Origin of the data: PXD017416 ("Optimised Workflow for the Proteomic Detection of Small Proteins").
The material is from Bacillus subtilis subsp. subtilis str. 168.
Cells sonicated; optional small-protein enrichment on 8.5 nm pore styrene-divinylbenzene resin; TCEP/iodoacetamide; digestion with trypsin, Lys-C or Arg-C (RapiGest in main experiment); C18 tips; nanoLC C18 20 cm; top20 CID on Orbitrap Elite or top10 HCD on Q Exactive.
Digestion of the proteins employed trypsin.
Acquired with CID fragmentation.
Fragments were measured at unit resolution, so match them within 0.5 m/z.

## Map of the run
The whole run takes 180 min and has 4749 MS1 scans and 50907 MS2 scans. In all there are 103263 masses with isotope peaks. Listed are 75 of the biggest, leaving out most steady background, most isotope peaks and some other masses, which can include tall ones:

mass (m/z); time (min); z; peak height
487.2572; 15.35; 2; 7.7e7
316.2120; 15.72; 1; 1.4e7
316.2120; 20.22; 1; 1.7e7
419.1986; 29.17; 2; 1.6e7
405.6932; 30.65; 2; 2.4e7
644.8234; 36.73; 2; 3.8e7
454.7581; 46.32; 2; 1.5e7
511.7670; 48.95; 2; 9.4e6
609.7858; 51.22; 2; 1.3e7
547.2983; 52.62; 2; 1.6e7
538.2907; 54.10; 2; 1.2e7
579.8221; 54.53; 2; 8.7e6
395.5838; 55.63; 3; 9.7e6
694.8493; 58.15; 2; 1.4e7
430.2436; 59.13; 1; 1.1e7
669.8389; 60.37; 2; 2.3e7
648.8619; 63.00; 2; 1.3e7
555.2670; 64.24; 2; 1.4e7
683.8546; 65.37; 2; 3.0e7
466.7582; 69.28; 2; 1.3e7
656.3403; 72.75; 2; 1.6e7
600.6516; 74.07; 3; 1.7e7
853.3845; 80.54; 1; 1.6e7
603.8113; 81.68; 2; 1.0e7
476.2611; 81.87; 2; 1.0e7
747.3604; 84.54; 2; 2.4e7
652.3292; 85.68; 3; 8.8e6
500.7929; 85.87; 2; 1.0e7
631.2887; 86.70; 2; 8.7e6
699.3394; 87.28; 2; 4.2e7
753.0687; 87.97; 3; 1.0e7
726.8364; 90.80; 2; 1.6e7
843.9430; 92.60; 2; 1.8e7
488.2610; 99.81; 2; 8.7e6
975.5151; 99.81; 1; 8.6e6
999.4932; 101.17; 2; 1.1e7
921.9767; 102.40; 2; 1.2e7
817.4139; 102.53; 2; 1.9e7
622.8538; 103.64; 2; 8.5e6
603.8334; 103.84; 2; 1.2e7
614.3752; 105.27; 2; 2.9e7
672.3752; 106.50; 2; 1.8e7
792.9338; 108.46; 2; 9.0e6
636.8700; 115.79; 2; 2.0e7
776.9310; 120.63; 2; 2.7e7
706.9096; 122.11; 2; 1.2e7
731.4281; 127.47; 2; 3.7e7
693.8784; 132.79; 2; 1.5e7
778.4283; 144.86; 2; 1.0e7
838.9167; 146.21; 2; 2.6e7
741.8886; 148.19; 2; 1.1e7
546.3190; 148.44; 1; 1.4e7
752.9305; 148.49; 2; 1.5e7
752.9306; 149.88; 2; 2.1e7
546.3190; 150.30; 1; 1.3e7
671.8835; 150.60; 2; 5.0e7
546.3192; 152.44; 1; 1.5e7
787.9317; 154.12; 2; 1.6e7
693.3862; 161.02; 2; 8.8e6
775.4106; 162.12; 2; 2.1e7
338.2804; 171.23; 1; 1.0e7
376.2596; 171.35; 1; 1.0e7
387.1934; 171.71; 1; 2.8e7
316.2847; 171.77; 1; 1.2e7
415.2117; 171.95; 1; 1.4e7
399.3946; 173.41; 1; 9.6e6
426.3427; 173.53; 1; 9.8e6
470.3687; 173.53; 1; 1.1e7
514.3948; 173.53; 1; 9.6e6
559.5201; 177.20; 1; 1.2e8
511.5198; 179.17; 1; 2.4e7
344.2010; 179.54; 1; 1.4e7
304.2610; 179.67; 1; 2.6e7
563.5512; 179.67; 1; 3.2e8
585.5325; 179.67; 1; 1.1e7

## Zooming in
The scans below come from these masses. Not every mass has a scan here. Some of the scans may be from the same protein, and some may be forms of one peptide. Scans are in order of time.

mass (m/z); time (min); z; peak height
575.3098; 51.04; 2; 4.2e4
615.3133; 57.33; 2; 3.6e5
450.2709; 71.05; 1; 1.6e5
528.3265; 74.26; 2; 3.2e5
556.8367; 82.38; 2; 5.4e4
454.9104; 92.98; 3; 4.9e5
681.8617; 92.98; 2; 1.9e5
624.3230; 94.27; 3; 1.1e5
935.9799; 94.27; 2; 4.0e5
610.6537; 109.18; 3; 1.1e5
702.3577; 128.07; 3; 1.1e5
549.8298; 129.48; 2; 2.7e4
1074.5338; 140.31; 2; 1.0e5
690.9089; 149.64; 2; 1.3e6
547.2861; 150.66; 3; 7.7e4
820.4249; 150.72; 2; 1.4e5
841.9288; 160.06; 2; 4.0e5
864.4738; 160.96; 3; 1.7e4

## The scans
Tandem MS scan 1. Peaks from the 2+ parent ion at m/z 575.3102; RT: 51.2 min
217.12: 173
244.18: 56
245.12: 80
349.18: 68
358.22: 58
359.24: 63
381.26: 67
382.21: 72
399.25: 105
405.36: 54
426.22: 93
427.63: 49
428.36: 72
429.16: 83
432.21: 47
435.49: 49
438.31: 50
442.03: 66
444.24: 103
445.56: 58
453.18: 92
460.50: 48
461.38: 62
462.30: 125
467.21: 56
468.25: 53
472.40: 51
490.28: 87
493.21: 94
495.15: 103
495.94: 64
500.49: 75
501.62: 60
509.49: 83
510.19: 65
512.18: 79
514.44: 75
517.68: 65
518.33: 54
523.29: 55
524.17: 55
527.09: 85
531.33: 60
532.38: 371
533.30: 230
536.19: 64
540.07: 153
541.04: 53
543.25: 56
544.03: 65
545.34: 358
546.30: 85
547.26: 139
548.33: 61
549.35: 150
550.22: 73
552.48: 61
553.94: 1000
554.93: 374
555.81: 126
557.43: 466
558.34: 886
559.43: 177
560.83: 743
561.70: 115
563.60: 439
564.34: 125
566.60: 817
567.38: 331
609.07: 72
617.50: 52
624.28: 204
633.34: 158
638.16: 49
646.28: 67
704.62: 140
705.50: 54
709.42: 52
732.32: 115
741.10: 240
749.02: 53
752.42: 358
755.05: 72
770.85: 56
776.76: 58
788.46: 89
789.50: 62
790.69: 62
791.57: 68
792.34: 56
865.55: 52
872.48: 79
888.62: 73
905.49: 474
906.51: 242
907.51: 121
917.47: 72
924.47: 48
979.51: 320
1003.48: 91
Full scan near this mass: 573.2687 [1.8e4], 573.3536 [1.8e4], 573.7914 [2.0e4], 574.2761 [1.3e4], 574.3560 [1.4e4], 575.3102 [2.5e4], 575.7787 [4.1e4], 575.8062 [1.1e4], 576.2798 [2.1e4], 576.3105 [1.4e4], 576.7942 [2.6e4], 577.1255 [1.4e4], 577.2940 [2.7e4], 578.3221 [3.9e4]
Peptide candidates:
  MINSAK[Carbamyl]IAMK | 90%
Fragment matches: 217.12 is a2 | 245.12 is b2 | 349.18 is y3 | 359.24 is b3 | 429.16 is b4-NH3 | 444.24 is y4-H2O or y8-H2O^2 | 453.18 is y8^2 | 462.30 is y4 | 566.60 is prec-H2O^2 | 633.34 is y5 | 704.62 is y6 | 705.50 is y6+i | 791.57 is y7 | 872.48 is b8 | 905.49 is y8 | 906.51 is y8+i | 1003.48 is b9

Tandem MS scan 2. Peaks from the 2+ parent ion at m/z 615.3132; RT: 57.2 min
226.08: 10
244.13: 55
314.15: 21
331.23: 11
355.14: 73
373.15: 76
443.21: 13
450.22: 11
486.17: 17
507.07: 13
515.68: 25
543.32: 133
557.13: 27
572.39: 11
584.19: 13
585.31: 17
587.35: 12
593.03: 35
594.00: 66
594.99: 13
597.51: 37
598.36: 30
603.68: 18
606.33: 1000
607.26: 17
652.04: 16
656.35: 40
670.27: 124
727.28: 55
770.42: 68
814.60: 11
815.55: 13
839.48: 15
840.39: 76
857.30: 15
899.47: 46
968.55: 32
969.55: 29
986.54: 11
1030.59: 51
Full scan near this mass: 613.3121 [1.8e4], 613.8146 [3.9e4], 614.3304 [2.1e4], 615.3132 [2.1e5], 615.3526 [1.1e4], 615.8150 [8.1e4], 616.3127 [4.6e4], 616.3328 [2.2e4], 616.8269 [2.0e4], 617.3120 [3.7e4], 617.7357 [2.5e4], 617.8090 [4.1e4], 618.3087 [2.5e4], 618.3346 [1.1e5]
Peptide candidates:
  QAMENLGIEPK | 99%
Fragment matches: 244.13 is y2 | 314.15 is b3-NH3 | 355.14 is y3-H2O | 373.15 is y3 | 515.68 is y9^2 | 543.32 is y5 | 557.13 is b5-NH3 | 606.33 is prec-H2O^2 | 656.35 is y6 | 670.27 is b6-NH3 | 727.28 is b7-NH3 | 770.42 is y7 | 840.39 is b8-NH3 | 899.47 is y8 | 968.55 is b9-H2O | 1030.59 is y9

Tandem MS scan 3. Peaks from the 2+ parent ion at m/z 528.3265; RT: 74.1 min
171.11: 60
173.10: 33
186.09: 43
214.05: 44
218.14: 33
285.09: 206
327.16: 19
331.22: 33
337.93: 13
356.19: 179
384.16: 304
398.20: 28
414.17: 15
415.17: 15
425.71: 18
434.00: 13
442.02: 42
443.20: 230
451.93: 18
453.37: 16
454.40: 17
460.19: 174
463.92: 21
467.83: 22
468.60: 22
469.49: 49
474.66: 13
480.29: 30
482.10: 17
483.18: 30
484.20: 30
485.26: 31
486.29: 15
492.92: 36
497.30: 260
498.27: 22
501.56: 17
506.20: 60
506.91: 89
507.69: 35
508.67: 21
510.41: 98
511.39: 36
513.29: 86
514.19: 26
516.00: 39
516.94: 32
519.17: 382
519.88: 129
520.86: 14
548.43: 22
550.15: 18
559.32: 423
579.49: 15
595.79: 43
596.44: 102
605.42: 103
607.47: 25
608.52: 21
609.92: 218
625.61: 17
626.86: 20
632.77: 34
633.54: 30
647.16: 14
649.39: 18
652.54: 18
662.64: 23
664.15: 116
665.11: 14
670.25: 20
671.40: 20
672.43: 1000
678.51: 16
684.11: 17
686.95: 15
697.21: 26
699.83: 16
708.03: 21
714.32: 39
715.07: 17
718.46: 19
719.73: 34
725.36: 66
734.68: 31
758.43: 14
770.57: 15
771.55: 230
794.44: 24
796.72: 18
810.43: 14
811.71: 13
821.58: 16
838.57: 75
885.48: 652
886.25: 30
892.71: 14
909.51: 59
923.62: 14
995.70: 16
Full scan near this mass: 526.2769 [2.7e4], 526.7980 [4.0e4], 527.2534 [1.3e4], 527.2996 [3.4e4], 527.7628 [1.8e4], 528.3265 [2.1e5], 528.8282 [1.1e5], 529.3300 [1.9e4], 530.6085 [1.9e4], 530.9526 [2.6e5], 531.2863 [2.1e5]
Peptide candidates:
  AVNVIVEIAK | 99%
Fragment matches: 171.11 is b2 | 218.14 is y2 | 285.09 is b3 | 331.22 is y3 | 356.19 is a4 | 384.16 is b4 | 443.20 is y4-NH3 or y8^2 | 460.19 is y4 | 480.29 is b5-NH3 | 492.92 is y9^2 | 497.30 is b5 | 498.27 is b5+i | 519.17 is prec-H2O^2 | 559.32 is y5 | 596.44 is b6 | 672.43 is y6 | 725.36 is b7 | 771.55 is y7 | 838.57 is b8 | 885.48 is y8 | 909.51 is b9

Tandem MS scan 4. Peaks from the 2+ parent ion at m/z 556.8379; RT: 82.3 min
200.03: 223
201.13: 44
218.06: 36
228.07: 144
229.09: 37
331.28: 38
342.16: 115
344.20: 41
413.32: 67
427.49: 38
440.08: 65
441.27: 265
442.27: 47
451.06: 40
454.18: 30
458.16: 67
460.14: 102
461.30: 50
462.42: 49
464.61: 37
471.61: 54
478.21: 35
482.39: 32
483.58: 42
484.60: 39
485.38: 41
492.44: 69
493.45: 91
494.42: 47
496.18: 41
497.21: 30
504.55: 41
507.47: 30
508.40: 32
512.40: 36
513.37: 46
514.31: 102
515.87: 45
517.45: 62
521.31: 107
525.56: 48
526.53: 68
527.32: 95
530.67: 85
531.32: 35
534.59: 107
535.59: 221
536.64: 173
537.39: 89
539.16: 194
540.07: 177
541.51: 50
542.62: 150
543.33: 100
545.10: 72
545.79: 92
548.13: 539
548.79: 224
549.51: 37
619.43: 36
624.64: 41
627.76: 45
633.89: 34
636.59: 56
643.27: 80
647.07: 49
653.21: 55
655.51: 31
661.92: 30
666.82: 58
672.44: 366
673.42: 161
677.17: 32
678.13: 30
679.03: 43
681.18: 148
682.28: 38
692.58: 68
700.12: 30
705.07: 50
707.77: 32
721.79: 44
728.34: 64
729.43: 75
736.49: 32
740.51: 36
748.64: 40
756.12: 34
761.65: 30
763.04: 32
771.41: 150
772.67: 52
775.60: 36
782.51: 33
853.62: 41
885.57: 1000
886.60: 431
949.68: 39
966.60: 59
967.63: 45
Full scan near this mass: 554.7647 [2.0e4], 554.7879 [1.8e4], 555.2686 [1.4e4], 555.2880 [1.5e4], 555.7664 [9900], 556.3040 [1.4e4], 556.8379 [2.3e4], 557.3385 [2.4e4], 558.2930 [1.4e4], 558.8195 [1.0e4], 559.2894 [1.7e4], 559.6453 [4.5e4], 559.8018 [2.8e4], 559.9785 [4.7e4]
Compared with scan 3, this peptide measures about 57.02 Da heavier. Shared peaks include scan 3's y2, y3, y4, y6, y7 and y8. Moved by the same mass: that scan's b2 to 228.07, b3 to 342.16, b4 to 441.27, b7 to 782.51.
Peptide candidates:
  [Carbamidomethyl]-AVNVIVEIAK | 55%
Fragment matches: 200.03 is a2 or y2-H2O | 218.06 is y2 | 228.07 is b2 | 331.28 is y3 | 342.16 is b3 | 413.32 is a4 | 441.27 is b4 | 460.14 is y4 | 548.13 is prec-H2O^2 | 672.44 is y6 | 673.42 is y6+i | 771.41 is y7 | 782.51 is b7 | 885.57 is y8 | 886.60 is y8+i

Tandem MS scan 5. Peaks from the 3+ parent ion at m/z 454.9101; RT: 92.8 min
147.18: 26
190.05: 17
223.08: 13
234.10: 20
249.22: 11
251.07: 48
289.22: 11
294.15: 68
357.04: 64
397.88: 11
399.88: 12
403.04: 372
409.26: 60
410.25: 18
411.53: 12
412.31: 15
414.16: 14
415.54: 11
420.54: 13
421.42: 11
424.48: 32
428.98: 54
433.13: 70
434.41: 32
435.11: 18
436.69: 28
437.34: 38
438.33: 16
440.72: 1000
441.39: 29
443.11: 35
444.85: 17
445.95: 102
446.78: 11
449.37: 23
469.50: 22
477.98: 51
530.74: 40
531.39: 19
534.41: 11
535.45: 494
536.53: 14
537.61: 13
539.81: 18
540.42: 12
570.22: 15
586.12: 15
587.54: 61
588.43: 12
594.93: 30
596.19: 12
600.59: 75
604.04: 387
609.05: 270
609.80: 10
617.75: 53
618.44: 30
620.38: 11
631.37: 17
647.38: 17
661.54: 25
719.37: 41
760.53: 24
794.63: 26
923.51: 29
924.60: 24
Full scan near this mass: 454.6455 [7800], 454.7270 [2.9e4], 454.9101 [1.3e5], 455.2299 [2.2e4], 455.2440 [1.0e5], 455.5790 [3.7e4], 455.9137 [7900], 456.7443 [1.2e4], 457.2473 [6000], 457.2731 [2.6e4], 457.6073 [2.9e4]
Peptide candidates:
  [Carbamyl]-LHYIIRDFDK | 85%
Fragment matches: 147.18 is y1 | 294.15 is b2 | 403.04 is y9^3 | 409.26 is y3 | 410.25 is y3+i | 477.98 is b7^2 | 535.45 is y8^2 | 604.04 is y9^2 | 609.05 is b9^2

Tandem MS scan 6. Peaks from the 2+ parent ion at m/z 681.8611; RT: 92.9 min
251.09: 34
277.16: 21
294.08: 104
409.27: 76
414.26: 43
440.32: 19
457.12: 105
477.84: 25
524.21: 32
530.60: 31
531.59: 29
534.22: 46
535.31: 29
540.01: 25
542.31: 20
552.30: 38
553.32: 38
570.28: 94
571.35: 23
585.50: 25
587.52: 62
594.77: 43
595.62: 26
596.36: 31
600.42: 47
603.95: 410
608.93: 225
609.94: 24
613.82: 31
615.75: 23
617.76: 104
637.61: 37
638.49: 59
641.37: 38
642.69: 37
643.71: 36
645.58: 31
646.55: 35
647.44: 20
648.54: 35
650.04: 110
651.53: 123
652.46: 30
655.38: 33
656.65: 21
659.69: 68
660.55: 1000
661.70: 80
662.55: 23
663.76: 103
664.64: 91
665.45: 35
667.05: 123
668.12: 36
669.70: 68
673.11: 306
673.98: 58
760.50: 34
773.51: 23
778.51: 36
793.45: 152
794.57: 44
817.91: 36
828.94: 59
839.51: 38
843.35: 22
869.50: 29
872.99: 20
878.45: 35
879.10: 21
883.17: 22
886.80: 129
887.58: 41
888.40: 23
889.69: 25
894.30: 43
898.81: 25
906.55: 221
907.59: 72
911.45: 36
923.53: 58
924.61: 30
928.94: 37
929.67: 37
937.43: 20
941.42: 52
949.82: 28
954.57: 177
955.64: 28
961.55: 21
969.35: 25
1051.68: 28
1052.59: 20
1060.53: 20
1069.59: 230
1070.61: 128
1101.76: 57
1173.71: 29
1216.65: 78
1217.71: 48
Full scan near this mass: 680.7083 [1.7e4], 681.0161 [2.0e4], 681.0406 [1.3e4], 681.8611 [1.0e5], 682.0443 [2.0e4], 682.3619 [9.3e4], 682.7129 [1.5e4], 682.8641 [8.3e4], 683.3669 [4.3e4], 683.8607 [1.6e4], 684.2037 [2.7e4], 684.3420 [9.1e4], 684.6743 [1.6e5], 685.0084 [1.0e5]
Same neutral mass as scan 5, in a different charge state and at about the same time. Shared peaks include that scan's b2, b9^2, y3 and y9^2.
Peptide candidates:
  [Carbamyl]-LHYIIRDFDK | 85%
Fragment matches: 294.08 is b2 | 409.27 is y3 | 457.12 is b3 | 524.21 is y4 | 542.31 is a4 | 552.30 is b4-H2O | 570.28 is b4 | 571.35 is b4+i | 603.95 is y9^2 | 608.93 is b9^2 | 673.11 is prec-H2O^2 | 793.45 is y6 | 794.57 is y6+i | 839.51 is b6 | 906.55 is y7 | 907.59 is y7+i | 954.57 is b7 | 955.64 is b7+i | 1051.68 is y8-H2O | 1069.59 is y8 | 1070.61 is y8+i | 1216.65 is b9 | 1217.71 is b9+i

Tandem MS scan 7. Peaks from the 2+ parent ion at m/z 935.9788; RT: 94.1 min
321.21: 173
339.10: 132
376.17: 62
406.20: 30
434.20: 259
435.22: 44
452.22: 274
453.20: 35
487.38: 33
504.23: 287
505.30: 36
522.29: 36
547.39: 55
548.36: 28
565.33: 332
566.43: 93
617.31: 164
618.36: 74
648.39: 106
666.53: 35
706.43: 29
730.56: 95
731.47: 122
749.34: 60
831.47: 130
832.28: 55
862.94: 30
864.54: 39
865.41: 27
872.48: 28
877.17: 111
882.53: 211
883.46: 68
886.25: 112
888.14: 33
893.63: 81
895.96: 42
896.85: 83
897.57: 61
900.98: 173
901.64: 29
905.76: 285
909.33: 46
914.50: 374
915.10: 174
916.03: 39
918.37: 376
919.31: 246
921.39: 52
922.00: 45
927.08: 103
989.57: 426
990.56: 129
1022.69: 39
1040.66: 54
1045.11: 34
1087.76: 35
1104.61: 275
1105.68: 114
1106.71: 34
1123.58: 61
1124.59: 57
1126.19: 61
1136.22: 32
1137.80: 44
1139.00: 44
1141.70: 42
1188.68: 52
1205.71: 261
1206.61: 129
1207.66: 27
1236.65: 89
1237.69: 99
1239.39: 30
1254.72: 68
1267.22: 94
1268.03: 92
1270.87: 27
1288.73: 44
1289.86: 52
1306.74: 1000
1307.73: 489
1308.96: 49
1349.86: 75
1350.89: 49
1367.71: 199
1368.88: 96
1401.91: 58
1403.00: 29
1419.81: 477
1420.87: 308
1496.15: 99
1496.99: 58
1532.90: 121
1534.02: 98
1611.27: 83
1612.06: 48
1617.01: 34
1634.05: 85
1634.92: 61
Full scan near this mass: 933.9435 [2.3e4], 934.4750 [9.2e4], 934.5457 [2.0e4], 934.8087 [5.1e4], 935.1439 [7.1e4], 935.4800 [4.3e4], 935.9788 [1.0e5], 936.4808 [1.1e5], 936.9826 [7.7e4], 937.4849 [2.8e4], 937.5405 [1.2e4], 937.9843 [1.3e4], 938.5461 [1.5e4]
Peptide candidates:
  [Carbamyl]-GHTLITTDGTTLLGADNK | 85%
Fragment matches: 321.21 is b3-H2O | 339.10 is b3 | 376.17 is y3 | 434.20 is b4-H2O | 452.22 is b4 | 453.20 is b4+i | 504.23 is y5 | 505.30 is y5+i | 547.39 is b5-H2O | 565.33 is b5 | 566.43 is b5+i | 617.31 is y6 | 618.36 is y6+i | 648.39 is b6-H2O | 730.56 is y7 | 749.34 is b7-H2O | 831.47 is y8 | 832.28 is y8+i | 864.54 is b8-H2O | 877.17 is y17-H2O^2 | 882.53 is b8 | 883.46 is b8+i | 886.25 is y17^2 | 914.50 is y9-H2O | 921.39 is b9-H2O | 927.08 is prec-H2O^2 | 989.57 is y10 | 990.56 is y10+i | 1040.66 is b10 | 1104.61 is y11 | 1105.68 is y11+i | 1123.58 is b11-H2O | 1141.70 is b11 | 1188.68 is y12-NH3 | 1205.71 is y12 | 1206.61 is y12+i | 1236.65 is b12-H2O | 1254.72 is b12 | 1288.73 is y13-H2O | 1306.74 is y13 | 1307.73 is y13+i | 1349.86 is b13-H2O | 1350.89 is b13-H2O+i | 1367.71 is b13 | 1368.88 is b13+i | 1419.81 is y14 | 1420.87 is y14+i | 1532.90 is y15 | 1534.02 is y15+i | 1634.05 is y16 | 1634.92 is y16+i

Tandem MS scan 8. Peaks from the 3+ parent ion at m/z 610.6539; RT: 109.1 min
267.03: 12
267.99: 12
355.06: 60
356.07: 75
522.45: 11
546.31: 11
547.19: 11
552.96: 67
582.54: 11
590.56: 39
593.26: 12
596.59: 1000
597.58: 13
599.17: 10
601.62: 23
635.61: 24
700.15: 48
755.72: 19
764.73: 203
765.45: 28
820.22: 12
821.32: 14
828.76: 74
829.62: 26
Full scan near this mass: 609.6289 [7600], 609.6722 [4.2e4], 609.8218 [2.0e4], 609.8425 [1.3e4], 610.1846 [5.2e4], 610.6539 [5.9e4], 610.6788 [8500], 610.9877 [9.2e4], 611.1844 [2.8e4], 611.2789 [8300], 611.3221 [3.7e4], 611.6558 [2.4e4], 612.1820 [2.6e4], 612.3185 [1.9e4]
Peptide candidates:
  [Carbamyl]-MKEEIIERFTTYVK | 35%
Fragment matches: 552.96 is y13^3 | 635.61 is y10^2 | 700.15 is y11^2 | 764.73 is y12^2 | 828.76 is y13^2

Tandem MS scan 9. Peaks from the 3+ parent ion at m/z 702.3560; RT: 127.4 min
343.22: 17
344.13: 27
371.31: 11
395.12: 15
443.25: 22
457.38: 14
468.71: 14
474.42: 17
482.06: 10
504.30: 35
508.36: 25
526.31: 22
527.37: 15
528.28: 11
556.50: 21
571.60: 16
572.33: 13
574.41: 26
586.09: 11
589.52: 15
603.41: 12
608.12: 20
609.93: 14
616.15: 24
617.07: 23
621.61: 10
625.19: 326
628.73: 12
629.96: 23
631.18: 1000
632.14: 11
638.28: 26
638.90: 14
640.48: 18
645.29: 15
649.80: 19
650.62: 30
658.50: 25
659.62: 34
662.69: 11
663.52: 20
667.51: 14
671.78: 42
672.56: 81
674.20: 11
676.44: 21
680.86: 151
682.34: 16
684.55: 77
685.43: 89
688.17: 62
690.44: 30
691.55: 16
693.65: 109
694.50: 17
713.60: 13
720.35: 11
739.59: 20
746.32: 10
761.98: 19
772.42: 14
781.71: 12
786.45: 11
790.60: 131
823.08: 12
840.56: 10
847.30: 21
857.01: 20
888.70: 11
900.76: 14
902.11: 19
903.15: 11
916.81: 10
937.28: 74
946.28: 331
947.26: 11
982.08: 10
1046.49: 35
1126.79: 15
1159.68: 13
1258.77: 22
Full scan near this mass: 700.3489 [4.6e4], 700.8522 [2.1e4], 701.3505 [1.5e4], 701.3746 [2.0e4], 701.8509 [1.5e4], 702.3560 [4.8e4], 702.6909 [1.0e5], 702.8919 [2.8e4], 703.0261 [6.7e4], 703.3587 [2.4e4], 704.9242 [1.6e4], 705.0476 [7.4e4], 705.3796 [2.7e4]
Peptide candidates:
  DVPTIGFLAHVDTATDFTGK | 99%
Fragment matches: 625.19 is y18-H2O^3 | 631.18 is y18^3 | 790.60 is y15^2 | 946.28 is y18^2

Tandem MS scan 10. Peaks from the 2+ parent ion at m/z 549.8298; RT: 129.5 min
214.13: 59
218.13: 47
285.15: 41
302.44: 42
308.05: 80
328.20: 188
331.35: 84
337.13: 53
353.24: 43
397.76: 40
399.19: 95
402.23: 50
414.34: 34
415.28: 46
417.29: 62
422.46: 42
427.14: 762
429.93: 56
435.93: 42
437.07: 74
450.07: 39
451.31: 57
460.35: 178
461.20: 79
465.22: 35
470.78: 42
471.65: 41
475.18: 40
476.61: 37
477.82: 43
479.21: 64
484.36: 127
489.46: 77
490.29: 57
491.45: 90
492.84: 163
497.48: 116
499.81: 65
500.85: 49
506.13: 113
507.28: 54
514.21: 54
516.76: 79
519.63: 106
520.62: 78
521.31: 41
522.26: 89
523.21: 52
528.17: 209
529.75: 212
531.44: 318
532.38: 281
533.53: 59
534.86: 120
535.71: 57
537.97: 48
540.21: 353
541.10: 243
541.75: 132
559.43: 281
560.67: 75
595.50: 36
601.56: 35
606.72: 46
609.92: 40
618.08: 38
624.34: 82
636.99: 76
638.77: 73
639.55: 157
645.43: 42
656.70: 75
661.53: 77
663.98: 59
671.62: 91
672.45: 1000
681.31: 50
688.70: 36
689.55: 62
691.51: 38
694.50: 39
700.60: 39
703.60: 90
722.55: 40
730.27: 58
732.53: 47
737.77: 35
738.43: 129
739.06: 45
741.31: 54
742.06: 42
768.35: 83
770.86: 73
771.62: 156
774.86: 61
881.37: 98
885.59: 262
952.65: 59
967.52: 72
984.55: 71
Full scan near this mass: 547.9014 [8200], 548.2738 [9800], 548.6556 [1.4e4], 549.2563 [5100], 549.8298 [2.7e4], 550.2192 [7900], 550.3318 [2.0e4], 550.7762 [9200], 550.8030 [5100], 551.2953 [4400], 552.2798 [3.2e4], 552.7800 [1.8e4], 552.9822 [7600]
Compared with scan 3, this peptide measures about 43.01 Da heavier. The peaks in common include scan 3's y2, y3, y4, y5, y6, y7, y8 and y9^2. Shifted by that mass: scan 3's b2 to 214.13, b3 to 328.20, b4 to 427.14, b5 to 540.21, b6 to 639.55.
Peptide candidates:
  [Carbamyl]-AVNVIVEIAK | 90%
Fragment matches: 214.13 is b2 | 218.13 is y2 | 328.20 is b3 | 331.35 is y3 | 399.19 is a4 | 427.14 is b4 | 460.35 is y4 | 492.84 is y9^2 | 522.26 is b5-H2O | 540.21 is b5 | 559.43 is y5 | 639.55 is b6 | 672.45 is y6 | 768.35 is b7 | 771.62 is y7 | 881.37 is b8 | 885.59 is y8 | 952.65 is b9 | 984.55 is y9

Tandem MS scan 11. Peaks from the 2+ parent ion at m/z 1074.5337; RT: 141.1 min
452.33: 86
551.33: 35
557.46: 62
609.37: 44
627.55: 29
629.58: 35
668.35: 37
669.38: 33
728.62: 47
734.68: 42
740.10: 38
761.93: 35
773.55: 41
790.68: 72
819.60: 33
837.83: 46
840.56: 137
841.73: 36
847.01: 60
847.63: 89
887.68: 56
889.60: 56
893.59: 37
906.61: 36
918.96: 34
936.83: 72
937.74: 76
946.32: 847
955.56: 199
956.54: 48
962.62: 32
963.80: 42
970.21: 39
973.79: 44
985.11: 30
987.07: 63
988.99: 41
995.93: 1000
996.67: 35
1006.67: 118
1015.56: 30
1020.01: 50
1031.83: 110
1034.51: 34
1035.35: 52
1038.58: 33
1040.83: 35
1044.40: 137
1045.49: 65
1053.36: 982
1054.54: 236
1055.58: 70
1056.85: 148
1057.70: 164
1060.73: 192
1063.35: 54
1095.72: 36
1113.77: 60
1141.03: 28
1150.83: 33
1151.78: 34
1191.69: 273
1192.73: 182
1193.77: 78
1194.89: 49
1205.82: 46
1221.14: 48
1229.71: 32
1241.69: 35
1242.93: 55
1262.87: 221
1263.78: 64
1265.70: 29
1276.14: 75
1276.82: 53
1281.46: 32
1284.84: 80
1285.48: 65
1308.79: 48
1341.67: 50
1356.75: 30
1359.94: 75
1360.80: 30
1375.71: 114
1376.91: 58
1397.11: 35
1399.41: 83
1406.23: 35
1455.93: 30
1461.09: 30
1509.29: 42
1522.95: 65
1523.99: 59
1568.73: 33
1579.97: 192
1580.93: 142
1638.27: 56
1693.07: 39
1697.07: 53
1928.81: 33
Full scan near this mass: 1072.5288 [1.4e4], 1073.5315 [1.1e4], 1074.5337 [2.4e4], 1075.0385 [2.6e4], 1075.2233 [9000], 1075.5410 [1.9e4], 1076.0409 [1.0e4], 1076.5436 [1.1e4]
Peptide candidates:
  [Carbamyl]-DVPTIGFLAHVDTATDFTGK | 80%
Fragment matches: 452.33 is y4 | 551.33 is b5-H2O | 668.35 is y6 | 773.55 is b7 | 840.56 is y8 | 841.73 is y8+i | 847.01 is y16^2 | 946.32 is y18^2 | 955.56 is y9 | 956.54 is y9+i | 995.93 is y19^2 | 1191.69 is y11 | 1192.73 is y11+i | 1193.77 is b11 | 1194.89 is b11+i | 1262.87 is y12 | 1263.78 is y12+i | 1308.79 is b12 | 1375.71 is y13 | 1522.95 is y14 | 1523.99 is y14+i | 1579.97 is y15 | 1580.93 is y15+i | 1693.07 is y16 | 1697.07 is b16

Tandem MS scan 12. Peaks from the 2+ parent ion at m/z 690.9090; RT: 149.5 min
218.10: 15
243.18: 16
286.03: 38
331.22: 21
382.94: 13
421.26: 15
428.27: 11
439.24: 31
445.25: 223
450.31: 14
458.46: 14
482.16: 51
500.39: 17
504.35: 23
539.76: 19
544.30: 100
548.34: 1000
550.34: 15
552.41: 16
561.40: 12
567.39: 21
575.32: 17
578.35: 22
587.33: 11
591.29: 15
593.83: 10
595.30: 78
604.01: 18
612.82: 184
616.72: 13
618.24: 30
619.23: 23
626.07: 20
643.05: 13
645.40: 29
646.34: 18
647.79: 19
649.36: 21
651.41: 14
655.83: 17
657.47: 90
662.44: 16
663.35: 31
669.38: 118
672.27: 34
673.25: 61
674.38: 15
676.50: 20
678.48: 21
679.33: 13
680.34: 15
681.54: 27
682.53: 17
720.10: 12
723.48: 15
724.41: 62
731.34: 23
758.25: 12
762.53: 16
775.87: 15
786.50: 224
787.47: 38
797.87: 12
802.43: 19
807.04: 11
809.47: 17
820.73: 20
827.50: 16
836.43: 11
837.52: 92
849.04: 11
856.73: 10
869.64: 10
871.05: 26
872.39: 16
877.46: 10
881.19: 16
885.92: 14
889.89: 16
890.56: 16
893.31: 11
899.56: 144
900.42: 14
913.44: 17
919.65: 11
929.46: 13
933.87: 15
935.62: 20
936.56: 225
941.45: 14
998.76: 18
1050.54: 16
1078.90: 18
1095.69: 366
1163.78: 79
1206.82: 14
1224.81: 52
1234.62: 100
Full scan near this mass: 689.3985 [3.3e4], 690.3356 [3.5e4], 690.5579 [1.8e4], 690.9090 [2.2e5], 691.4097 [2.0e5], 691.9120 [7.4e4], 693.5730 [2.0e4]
Peptide candidates:
  [Carbamyl]-IEPVIEIVNIAK | 90%
Fragment matches: 286.03 is b2 | 331.22 is y3 | 445.25 is y4 | 482.16 is b4 | 544.30 is y5 | 548.34 is y10^2 | 567.39 is a5 | 578.35 is b5-NH3 | 595.30 is b5 | 612.82 is y11^2 | 657.47 is y6 | 724.41 is b6 | 786.50 is y7 | 787.47 is y7+i | 837.52 is b7 | 899.56 is y8 | 900.42 is y8+i | 936.56 is b8 | 1095.69 is y10 | 1163.78 is b10 | 1224.81 is y11 | 1234.62 is b11

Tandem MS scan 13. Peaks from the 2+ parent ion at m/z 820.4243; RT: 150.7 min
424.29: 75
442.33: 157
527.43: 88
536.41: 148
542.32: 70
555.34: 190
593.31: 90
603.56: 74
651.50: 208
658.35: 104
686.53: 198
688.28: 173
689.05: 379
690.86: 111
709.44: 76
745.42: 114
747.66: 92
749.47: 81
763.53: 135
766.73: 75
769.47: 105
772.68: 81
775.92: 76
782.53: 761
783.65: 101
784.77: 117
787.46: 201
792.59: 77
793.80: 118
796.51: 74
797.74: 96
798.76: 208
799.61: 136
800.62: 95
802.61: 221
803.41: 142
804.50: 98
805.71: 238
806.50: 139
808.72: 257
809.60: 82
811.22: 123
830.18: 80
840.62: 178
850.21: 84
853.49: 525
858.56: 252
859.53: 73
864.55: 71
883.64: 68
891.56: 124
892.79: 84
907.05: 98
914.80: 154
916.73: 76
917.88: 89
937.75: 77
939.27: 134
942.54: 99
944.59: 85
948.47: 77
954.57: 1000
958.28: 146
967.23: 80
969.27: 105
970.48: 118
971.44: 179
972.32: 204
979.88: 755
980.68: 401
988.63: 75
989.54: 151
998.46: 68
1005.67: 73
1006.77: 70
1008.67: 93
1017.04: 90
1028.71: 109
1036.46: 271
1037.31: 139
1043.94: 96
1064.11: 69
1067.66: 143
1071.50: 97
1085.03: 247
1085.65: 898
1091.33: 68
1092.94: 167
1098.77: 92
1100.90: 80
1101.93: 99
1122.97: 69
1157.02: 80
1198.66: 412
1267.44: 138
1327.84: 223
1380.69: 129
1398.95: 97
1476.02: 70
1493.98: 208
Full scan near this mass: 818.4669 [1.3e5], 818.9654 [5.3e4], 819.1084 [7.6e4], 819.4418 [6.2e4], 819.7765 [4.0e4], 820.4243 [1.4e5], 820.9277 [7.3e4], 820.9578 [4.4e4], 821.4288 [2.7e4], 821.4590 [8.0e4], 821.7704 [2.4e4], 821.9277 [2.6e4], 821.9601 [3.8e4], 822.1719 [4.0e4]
Peptide candidates:
  AGIAEIMTAMDYLIK | 99%
Fragment matches: 424.29 is b5-H2O | 442.33 is b5 | 527.43 is a6 | 536.41 is y4 | 555.34 is b6 | 651.50 is y5 | 686.53 is b7 | 769.47 is b8-H2O | 782.53 is y6 | 783.65 is y6+i | 787.46 is b8 | 840.62 is b9-H2O | 853.49 is y7 | 858.56 is b9 | 859.53 is b9+i | 954.57 is y8 | 989.54 is b10 | 1067.66 is y9-H2O | 1085.65 is y9 | 1198.66 is y10 | 1327.84 is y11 | 1380.69 is b13 | 1398.95 is y12 | 1476.02 is b14-H2O | 1493.98 is b14

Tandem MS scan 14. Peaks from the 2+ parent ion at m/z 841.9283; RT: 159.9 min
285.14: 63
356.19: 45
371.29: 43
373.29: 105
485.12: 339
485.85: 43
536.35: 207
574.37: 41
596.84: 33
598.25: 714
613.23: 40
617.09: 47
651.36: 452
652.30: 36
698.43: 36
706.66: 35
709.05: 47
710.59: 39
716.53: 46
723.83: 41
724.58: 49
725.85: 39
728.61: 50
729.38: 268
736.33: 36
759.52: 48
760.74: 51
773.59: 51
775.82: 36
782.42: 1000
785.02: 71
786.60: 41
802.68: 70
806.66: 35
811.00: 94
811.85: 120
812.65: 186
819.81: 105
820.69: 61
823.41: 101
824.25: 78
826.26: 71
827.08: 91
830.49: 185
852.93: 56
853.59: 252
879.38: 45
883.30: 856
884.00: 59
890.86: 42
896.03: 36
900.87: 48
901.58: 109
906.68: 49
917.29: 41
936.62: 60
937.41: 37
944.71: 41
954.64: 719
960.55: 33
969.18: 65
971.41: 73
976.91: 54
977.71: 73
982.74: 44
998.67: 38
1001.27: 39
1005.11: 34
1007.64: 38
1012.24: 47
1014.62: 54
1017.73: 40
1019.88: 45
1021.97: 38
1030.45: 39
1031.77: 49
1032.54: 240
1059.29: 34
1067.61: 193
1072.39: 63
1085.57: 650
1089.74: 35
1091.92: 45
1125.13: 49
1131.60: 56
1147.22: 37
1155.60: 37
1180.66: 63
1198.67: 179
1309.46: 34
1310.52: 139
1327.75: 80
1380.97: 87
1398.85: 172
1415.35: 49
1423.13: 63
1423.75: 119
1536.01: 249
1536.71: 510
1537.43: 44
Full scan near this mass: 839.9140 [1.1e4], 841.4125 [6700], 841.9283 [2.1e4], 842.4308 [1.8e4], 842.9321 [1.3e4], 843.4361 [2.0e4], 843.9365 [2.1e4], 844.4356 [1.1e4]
Relative to scan 13, this peptide measures about 43.01 Da heavier. The peaks in common include that scan's y5, y6, y7, y8, y9, y10, y11 and y12. Moved by the same mass: that scan's b5 to 485.12, b6 to 598.25, b7 to 729.38, b8 to 830.49, b9 to 901.58.
Peptide candidates:
  [Carbamyl]-AGIAEIMTAMDYLIK | 90%
Fragment matches: 285.14 is b3 | 373.29 is y3 | 485.12 is b5 | 536.35 is y4 | 598.25 is b6 | 651.36 is y5 | 652.30 is y5+i | 729.38 is b7 | 782.42 is y6 | 830.49 is b8 | 853.59 is y7 | 901.58 is b9 | 936.62 is y8-H2O | 954.64 is y8 | 1014.62 is b10-H2O | 1032.54 is b10 | 1067.61 is y9-H2O | 1085.57 is y9 | 1180.66 is y10-H2O | 1198.67 is y10 | 1310.52 is b12 | 1327.75 is y11 | 1398.85 is y12 | 1423.75 is b13 | 1536.71 is b14

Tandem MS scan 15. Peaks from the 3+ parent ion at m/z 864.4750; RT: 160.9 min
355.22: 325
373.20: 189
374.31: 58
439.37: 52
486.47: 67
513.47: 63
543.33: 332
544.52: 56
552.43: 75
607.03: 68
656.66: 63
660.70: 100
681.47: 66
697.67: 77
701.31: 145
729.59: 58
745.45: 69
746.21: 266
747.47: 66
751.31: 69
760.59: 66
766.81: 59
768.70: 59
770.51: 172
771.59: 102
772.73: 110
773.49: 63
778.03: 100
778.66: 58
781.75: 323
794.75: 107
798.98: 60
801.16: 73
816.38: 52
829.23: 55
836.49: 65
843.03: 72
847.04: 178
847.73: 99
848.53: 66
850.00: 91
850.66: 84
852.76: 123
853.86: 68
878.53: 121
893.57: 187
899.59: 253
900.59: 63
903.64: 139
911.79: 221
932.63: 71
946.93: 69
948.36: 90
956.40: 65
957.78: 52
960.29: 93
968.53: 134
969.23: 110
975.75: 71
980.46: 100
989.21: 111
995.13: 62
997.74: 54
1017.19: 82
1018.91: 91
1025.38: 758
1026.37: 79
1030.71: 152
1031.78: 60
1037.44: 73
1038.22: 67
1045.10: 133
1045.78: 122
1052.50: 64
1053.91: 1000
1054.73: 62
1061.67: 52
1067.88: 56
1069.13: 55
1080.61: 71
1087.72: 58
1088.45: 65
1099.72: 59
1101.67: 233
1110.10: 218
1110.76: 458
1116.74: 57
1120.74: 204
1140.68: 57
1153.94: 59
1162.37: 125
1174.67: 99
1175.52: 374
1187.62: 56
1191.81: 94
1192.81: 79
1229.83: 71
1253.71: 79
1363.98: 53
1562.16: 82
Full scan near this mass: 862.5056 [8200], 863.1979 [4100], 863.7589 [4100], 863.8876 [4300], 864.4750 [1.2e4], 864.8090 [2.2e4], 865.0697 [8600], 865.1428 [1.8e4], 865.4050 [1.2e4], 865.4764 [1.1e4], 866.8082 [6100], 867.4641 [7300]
Relative to scan 2, the neutral mass is about 1361.79 Da heavier. Recurring here: that scan's y3, y5, y7, y8 and y9.
Peptide candidates:
  IEPVIEIVNIAK[Carbamyl]QAMENLGIEPK | 90%
Fragment matches: 355.22 is y3-H2O | 373.20 is y3 | 374.31 is y3+i | 439.37 is b4 | 486.47 is y4 | 543.33 is y5 | 544.52 is y5+i | 552.43 is b5 | 681.47 is b6 | 701.31 is y12^2 | 746.21 is b13^2 | 770.51 is y7 | 771.59 is y7+i | 772.73 is b14-H2O^2 | 781.75 is b14^2 | 847.04 is b15^2 | 850.00 is y15^2 | 893.57 is b8 | 899.59 is y8 | 900.59 is y8+i | 911.79 is b16^2 | 968.53 is b17^2 | 1025.38 is b18^2 | 1030.71 is y9 | 1031.78 is y9+i | 1053.91 is b19^2 | 1101.67 is y10 | 1110.10 is b20^2 | 1120.74 is b10 | 1174.67 is b21^2 | 1175.52 is y21^2 | 1191.81 is b11 | 1192.81 is b11+i | 1229.83 is y11

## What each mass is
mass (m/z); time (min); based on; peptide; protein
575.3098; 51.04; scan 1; MINSAK[Carbamyl]IAMK; pepT
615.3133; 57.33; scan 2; QAMENLGIEPK; pepT
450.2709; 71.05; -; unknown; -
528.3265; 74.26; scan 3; AVNVIVEIAK; pepT
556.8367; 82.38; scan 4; [Carbamidomethyl]-AVNVIVEIAK (uncertain); pepT, if the peptide is right
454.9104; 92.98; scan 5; [Carbamyl]-LHYIIRDFDK; pepT
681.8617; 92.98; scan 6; [Carbamyl]-LHYIIRDFDK; pepT
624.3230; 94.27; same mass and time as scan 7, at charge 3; [Carbamyl]-GHTLITTDGTTLLGADNK; pepT
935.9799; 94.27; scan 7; [Carbamyl]-GHTLITTDGTTLLGADNK; pepT
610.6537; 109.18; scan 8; [Carbamyl]-MKEEIIERFTTYVK (only a guess); pepT, if the peptide is right
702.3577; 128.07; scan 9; DVPTIGFLAHVDTATDFTGK; pepT
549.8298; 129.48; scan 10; [Carbamyl]-AVNVIVEIAK; pepT
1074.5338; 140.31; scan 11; [Carbamyl]-DVPTIGFLAHVDTATDFTGK (uncertain); pepT, if the peptide is right
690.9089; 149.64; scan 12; [Carbamyl]-IEPVIEIVNIAK; pepT
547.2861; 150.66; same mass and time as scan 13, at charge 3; AGIAEIMTAMDYLIK; pepT
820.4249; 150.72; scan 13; AGIAEIMTAMDYLIK; pepT
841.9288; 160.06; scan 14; [Carbamyl]-AGIAEIMTAMDYLIK; pepT
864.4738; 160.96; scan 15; IEPVIEIVNIAK[Carbamyl]QAMENLGIEPK; pepT

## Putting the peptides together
- Scans 1, 2, 3, 5, 6, 7, 9, 10, 12, 13, 14 and 15: 9 peptides of Peptidase T (pepT, P55179). These scans cover residues 70-89, 127-159, 234-243, 278-287, 328-350 and 395-404 of its 410 residues. Scans 4, 8 and 11 may belong here too.